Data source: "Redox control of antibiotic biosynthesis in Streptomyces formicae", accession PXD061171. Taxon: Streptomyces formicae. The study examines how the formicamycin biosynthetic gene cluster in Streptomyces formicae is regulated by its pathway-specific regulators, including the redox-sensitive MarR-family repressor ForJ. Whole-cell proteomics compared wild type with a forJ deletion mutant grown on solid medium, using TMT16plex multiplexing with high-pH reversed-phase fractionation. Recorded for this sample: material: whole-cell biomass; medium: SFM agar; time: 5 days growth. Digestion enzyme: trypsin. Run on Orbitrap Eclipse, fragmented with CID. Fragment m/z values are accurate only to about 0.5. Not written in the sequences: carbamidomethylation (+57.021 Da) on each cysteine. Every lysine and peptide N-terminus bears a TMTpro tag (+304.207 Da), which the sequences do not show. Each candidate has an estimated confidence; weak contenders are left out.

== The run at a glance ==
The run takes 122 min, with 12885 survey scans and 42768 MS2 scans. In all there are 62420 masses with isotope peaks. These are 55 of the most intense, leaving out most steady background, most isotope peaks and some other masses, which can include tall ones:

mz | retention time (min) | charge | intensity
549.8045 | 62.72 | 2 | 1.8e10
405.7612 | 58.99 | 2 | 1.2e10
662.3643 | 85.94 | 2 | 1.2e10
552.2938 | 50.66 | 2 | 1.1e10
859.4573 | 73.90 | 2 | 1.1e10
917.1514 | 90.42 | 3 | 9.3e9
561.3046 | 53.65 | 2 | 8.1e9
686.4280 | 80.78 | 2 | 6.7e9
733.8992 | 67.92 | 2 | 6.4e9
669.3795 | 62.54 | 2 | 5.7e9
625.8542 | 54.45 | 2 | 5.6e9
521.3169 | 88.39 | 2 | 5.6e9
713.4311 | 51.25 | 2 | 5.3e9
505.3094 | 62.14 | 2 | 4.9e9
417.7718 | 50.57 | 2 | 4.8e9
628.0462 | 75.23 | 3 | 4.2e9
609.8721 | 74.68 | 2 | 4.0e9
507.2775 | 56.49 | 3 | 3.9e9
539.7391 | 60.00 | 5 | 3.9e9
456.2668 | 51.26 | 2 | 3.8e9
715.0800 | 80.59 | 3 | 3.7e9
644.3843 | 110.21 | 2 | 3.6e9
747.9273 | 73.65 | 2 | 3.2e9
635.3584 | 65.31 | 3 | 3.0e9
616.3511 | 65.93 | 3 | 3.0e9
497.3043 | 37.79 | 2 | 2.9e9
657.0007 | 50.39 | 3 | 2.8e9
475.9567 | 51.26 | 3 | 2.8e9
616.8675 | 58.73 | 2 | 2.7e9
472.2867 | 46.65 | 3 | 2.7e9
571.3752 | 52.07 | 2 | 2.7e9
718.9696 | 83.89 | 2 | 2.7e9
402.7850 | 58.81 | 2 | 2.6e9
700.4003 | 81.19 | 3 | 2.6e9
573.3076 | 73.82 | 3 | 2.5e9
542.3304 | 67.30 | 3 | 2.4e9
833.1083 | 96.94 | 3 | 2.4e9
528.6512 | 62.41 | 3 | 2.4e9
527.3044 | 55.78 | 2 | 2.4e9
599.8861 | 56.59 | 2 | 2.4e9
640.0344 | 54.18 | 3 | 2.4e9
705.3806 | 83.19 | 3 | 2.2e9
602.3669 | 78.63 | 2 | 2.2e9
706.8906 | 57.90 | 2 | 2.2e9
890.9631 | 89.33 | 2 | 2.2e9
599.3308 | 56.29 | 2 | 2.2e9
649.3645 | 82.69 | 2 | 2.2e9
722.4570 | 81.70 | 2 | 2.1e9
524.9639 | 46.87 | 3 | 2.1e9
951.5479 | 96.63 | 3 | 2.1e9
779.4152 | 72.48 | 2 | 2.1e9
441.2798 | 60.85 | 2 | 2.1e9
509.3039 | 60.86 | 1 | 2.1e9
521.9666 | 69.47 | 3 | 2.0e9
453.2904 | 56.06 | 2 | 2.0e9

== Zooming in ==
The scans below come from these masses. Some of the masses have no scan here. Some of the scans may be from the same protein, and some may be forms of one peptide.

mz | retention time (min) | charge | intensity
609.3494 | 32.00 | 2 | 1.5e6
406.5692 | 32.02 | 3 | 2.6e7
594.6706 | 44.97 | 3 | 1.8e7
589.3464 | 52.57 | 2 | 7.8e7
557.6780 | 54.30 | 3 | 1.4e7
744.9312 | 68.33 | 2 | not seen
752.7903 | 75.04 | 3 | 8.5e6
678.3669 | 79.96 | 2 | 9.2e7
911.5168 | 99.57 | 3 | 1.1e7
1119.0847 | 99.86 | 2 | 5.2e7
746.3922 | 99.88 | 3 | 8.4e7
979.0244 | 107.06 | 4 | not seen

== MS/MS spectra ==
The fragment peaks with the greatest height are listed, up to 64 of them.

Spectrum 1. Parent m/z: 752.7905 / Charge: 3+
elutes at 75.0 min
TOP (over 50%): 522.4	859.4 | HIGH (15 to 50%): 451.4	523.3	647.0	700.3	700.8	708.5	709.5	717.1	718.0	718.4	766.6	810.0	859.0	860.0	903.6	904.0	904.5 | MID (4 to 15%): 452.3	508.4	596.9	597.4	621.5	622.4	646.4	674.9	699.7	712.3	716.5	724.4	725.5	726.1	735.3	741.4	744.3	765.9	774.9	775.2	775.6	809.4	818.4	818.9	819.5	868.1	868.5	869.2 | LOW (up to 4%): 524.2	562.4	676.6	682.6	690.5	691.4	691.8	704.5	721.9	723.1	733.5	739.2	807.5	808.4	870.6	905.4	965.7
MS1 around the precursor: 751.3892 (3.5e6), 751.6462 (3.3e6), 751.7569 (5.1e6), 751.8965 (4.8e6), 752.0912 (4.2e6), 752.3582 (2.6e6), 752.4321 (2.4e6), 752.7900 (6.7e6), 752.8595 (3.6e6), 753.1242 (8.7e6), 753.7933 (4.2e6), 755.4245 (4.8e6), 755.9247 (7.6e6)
Matches:
1. HELGQPILVGTVSVAK 99%
Source protein: Protein translocase subunit SecA (secA, A0A291QH65)
Labelled peaks:
451.4,y1
452.3,y1+i
522.4,y2
523.3,y2+i
621.5,y3
622.4,y3+i
690.5,y4-18
708.5,y4
709.5,y4+i
716.5,b11-18^2
741.4,b4
807.5,y5
818.9,b13^2
868.1,b14^2
904.0,b15^2
965.7,y7

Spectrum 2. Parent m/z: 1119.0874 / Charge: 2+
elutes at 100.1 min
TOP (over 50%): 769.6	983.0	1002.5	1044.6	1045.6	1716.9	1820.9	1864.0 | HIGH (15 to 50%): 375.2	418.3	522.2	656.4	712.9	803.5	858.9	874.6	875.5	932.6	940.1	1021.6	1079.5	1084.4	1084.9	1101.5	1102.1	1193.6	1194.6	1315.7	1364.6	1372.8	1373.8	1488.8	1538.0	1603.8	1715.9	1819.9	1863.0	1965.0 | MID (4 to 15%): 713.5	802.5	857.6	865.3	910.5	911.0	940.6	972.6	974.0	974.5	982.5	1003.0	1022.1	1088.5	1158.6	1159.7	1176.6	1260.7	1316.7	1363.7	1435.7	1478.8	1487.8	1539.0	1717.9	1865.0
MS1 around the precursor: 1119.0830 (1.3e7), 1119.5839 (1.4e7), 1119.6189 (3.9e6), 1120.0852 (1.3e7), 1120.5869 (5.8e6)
Matches:
1. IAANEAGINTLDDLFTGPT 99%
Source protein: Large ribosomal subunit protein uL10 (rplJ, A0A291QDV6)
Labelled peaks:
375.2,y4
418.3,b1
522.2,y5
656.4,b4-18
803.5,b5
857.6,b6-17
865.3,y8
874.6,b6
875.5,b6+i
1044.6,b8
1045.6,b8+i
1079.5,y10
1158.6,b9
1176.6,y11-17
1193.6,y11
1363.7,y13
1372.8,b11
1487.8,b12
1715.9,b14
1819.9,y18
1820.9,y18+i
1863.0,b15

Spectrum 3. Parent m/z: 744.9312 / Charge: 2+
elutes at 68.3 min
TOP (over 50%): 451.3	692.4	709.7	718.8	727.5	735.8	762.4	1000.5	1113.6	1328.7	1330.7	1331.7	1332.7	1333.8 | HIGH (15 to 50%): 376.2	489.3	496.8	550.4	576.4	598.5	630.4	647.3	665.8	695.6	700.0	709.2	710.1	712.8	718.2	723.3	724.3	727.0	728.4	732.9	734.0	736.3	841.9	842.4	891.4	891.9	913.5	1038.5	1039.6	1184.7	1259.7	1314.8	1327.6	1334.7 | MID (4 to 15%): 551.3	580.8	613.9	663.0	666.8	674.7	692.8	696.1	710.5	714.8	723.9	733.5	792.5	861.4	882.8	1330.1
Matches:
1. ALSADEFK 99%
Source protein: Large ribosomal subunit protein uL10 (rplJ, A0A291QDV6)
Labelled peaks:
376.2,b1
451.3,y1
489.3,b2
576.4,b3
598.5,y2
647.3,b4
727.5,y3
728.4,y3+i
735.8,p-18^2
762.4,b5
842.4,y4
891.4,b6
913.5,y5
1000.5,y6
1038.5,b7
1039.6,b7+i
1113.6,y7

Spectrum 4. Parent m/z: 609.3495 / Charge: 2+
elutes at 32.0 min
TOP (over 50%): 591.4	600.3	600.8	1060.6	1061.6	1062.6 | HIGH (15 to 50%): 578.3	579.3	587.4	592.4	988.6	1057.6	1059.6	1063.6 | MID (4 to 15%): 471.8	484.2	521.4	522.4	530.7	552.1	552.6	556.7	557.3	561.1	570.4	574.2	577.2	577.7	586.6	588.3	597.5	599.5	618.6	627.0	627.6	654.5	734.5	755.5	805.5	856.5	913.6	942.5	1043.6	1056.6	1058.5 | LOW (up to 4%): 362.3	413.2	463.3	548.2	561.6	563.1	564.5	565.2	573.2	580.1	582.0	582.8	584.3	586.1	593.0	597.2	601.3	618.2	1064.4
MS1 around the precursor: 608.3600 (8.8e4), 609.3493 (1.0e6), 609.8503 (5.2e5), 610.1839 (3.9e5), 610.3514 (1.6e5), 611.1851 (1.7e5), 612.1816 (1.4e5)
Matches:
1. GTTGIAHTR 99%
Source protein: Glutamine--fructose-6-phosphate aminotransferase [isomerizing] (glmS, A0ABY3WT62)
Labelled peaks:
362.3,b1
413.2,y3
463.3,b2
471.8,b7^2
484.2,y4
522.4,b8^2
564.5,b3
579.3,y5-18
600.3,p-18^2
654.5,y6
734.5,b5
755.5,y7
805.5,b6
856.5,y8
942.5,b7
1043.6,b8

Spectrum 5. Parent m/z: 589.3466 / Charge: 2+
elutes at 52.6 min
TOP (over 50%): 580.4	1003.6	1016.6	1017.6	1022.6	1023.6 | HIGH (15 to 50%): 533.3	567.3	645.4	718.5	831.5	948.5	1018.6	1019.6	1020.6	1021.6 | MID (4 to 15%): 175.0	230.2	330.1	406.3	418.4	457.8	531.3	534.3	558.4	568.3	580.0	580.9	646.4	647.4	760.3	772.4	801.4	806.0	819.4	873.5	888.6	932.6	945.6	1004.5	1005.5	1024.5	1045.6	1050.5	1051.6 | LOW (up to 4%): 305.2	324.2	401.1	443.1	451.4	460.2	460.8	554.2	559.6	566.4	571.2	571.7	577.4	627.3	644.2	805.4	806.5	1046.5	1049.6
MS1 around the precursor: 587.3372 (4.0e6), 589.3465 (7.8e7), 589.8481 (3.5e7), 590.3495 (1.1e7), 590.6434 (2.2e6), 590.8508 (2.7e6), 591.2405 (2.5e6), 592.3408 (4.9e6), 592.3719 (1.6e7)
Matches:
1. TQIALGDR 99%
Source protein: Peptide N-acetyl-beta-D-glucosaminyl asparaginase amidase A N-terminal domain-containing protein (KY5_0522c, A0A291Q1D2)
Labelled peaks:
175.0,y1
330.1,y3-17
406.3,b1
443.1,y4-17
460.2,y4
531.3,y5
534.3,b2
580.4,p-18^2
627.3,y6-17
647.4,b3
718.5,b4
772.4,y7
831.5,b5
888.6,b6
1003.6,b7
1004.5,b7+i

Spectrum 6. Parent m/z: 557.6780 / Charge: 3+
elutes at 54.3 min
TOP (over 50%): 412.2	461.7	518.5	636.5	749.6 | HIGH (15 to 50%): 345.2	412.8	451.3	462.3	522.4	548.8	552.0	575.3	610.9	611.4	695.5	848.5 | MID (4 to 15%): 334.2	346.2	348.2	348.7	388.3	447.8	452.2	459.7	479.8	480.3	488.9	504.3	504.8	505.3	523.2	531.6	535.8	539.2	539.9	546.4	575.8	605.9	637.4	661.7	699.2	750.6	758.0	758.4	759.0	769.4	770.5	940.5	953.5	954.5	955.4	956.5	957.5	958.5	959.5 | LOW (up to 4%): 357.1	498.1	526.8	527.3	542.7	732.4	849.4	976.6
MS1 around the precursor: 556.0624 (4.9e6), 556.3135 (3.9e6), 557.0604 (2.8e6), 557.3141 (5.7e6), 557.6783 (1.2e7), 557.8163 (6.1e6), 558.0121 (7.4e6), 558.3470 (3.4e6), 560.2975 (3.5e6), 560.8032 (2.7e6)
Matches:
1. GVPHQVLNAK 99%
Source protein: Protein translocase subunit SecA (secA, A0A291QH65)
Labelled peaks:
334.2,a1
412.2,b5^2
451.3,y1
452.2,y1+i
461.7,b6^2
488.9,y6^2
518.5,b7^2
522.4,y2
552.0,p-18^3
575.3,b8^2
605.9,y8^2
610.9,b9^2
636.5,y3
637.4,y3+i
695.5,b4
749.6,y4
750.6,y4+i
848.5,y5
849.4,y5+i
976.6,y6

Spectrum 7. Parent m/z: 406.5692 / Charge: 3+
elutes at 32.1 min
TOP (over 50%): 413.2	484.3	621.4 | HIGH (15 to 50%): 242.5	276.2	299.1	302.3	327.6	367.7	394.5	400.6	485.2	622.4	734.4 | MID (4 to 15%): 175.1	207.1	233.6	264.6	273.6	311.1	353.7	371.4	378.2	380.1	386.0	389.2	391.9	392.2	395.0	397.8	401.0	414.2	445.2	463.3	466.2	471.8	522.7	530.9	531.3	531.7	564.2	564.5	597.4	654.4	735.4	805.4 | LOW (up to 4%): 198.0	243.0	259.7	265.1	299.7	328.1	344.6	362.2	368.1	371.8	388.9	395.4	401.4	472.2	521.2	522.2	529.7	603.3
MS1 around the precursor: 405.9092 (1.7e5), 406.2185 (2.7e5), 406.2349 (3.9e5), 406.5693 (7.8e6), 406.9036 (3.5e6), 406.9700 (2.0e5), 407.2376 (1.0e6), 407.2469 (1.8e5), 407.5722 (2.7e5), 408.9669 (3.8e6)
Same neutral mass as scan 4, in a different charge state and at about the same time. Shared peaks include scan 4's b2, b3, b5, b6, b7^2, y3, y4 and y6.
Matches:
1. GTTGIAHTR 99%
Source protein: Glutamine--fructose-6-phosphate aminotransferase [isomerizing] (glmS, A0ABY3WT62)
Labelled peaks:
175.1,y1
207.1,y3^2
242.5,y4^2
276.2,y2
299.1,y5^2
302.3,b4-18^2
327.6,y6^2
362.2,b1
367.7,b5^2
378.2,y7^2
394.5,b6-18^2
400.6,p-18^3
413.2,y3
414.2,y3+i
463.3,b2
471.8,b7^2
484.3,y4
485.2,y4+i
564.5,b3
597.4,y5
603.3,b4-18
621.4,b4
622.4,b4+i
654.4,y6
734.4,b5
735.4,b5+i
805.4,b6

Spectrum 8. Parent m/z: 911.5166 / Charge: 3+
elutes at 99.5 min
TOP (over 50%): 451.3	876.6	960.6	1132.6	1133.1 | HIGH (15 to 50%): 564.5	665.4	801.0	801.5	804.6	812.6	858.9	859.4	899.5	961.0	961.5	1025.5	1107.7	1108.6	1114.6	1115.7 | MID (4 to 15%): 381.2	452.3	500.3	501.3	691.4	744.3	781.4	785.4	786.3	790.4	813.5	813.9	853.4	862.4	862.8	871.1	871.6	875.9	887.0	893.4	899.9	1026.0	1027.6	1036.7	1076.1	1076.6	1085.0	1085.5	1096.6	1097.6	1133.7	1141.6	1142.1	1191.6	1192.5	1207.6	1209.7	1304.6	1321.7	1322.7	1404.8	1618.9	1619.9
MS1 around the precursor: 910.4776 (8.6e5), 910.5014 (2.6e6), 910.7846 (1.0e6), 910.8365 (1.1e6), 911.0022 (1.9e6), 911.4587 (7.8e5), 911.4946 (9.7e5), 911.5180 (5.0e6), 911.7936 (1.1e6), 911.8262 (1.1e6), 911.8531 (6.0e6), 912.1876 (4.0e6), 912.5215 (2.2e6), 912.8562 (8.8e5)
Matches:
1. SGEIIGVFPEATISQSFTLK 99%
Source protein: 1-acyl-sn-glycerol-3-phosphate acyltransferase (KY5_0900, A0A291Q331)
Labelled peaks:
451.3,y1
452.3,y1+i
564.5,y2
665.4,y3
691.4,b4
744.3,b12-18^2
801.0,b13-18^2
804.6,b5
812.6,y4
853.4,b14^2
887.0,y13^2
899.5,y5
960.6,b7
961.0,b16^2
1025.5,b17-18^2
1027.6,y6
1076.1,b18-18^2
1085.5,b18^2
1096.6,y7-18
1107.7,b8
1108.6,b8+i
1114.6,y7
1115.7,y7+i
1132.6,b19-18^2
1141.6,b19^2
1209.7,y8-18
1404.8,b11
1618.9,b13
1619.9,b13+i

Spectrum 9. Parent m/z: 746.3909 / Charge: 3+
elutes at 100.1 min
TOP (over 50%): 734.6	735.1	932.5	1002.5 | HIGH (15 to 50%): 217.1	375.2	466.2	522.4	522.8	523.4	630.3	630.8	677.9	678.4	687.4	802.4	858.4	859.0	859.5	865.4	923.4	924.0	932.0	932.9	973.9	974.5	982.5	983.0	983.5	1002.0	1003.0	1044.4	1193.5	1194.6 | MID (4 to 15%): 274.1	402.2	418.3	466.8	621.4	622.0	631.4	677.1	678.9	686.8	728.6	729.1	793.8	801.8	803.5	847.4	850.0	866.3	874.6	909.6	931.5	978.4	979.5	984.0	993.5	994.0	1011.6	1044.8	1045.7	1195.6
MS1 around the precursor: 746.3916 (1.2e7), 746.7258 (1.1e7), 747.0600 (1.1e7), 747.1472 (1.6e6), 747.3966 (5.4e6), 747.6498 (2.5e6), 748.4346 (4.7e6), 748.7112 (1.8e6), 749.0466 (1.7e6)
The same neutral mass as scan 2, at another charge and at about the same time. The peaks in common include that scan's b1, b6, b8, y4, y5, y8 and y11.
Matches:
1. IAANEAGINTLDDLFTGPT 90%
Source protein: Large ribosomal subunit protein uL10 (rplJ, A0A291QDV6)
Labelled peaks:
217.1,y2
274.1,y3
375.2,y4
402.2,b5^2
418.3,b1
522.4,y5
621.4,b10-18^2
630.8,b10^2
677.9,b11-18^2
687.4,b11^2
802.4,b13^2
847.4,y8-18
859.0,b14^2
865.4,y8
866.3,y8+i
874.6,b6
931.5,b7
932.5,b15^2
978.4,y9
979.5,y9+i
983.0,b16^2
1002.0,b17-18^2
1044.8,b8
1193.5,y11

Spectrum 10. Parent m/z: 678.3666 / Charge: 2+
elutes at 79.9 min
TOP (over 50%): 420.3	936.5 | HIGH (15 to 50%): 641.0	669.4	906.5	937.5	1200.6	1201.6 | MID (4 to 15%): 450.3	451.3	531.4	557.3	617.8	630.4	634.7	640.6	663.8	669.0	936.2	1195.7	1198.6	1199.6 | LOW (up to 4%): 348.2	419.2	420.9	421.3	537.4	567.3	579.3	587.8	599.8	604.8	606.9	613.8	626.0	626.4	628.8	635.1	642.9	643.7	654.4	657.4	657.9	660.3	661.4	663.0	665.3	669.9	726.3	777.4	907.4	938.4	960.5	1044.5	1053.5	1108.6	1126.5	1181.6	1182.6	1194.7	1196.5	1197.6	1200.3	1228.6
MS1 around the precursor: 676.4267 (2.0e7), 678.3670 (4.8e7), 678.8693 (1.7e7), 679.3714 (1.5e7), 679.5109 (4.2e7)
Matches:
1. DPLFEFQR 99%
Source protein: Protein translocase subunit SecA (secA, A0A291QH65)
Labelled peaks:
420.3,b1
450.3,y3
579.3,y4
630.4,b3
669.4,p-18^2
777.4,b4
906.5,b5
907.4,b5+i
936.5,y7
937.5,y7+i
1053.5,b6
1181.6,b7
1182.6,b7+i

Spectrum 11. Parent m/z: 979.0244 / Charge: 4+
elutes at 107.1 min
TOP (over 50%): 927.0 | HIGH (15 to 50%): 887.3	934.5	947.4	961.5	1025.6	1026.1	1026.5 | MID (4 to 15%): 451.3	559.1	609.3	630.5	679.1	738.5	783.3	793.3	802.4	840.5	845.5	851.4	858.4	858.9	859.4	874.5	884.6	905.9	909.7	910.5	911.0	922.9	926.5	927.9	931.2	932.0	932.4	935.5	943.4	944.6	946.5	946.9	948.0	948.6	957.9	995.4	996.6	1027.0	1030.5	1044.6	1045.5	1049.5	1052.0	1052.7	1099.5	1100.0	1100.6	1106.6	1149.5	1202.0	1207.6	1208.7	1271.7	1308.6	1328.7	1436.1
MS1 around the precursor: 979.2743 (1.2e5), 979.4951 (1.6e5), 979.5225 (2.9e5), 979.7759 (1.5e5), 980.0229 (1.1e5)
Matches:
1. IAANEAGINTLDDLFTGPTAVAFVTGDPVESAK 90%
Source protein: Large ribosomal subunit protein uL10 (rplJ, A0A291QDV6)
Labelled peaks:
451.3,y1
609.3,y3
738.5,y4
874.5,b6
934.5,y6
935.5,y6+i
947.4,y16^2
1026.1,y18^2
1044.6,b8
1049.5,y7
1100.0,y19^2
1106.6,y8
1207.6,y9

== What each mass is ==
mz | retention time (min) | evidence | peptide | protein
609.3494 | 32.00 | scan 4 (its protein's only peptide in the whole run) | GTTGIAHTR | glmS (rests on one peptide)
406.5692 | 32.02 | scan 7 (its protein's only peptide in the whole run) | GTTGIAHTR | glmS (rests on one peptide)
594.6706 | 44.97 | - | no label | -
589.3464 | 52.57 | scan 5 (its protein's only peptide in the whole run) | TQIALGDR | Peptide N-acetyl-beta-D-glucosaminyl asparaginase amidase A N-terminal domain-containing protein (A0A291Q1D2) (rests on one peptide)
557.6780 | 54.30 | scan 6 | GVPHQVLNAK | secA
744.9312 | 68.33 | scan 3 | ALSADEFK | rplJ
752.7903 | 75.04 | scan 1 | HELGQPILVGTVSVAK | secA
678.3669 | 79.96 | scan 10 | DPLFEFQR | secA
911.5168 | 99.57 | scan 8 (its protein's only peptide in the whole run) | SGEIIGVFPEATISQSFTLK | 1-acyl-sn-glycerol-3-phosphate acyltransferase (A0A291Q331) (rests on one peptide)
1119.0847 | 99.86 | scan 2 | IAANEAGINTLDDLFTGPT | rplJ
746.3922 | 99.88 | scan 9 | IAANEAGINTLDDLFTGPT | rplJ
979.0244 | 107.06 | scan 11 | IAANEAGINTLDDLFTGPTAVAFVTGDPVESAK | rplJ

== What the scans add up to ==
- Scans 1, 6 and 10: 3 peptides of Protein translocase subunit SecA (secA, A0A291QH65). These scans cover residues 473-488, 500-509 and 838-845 of its 927 residues.
- Scans 2, 3, 9 and 11: 3 peptides of Large ribosomal subunit protein uL10 (rplJ, A0A291QDV6). These scans cover residues 59-91 and 114-121 of its 176 residues.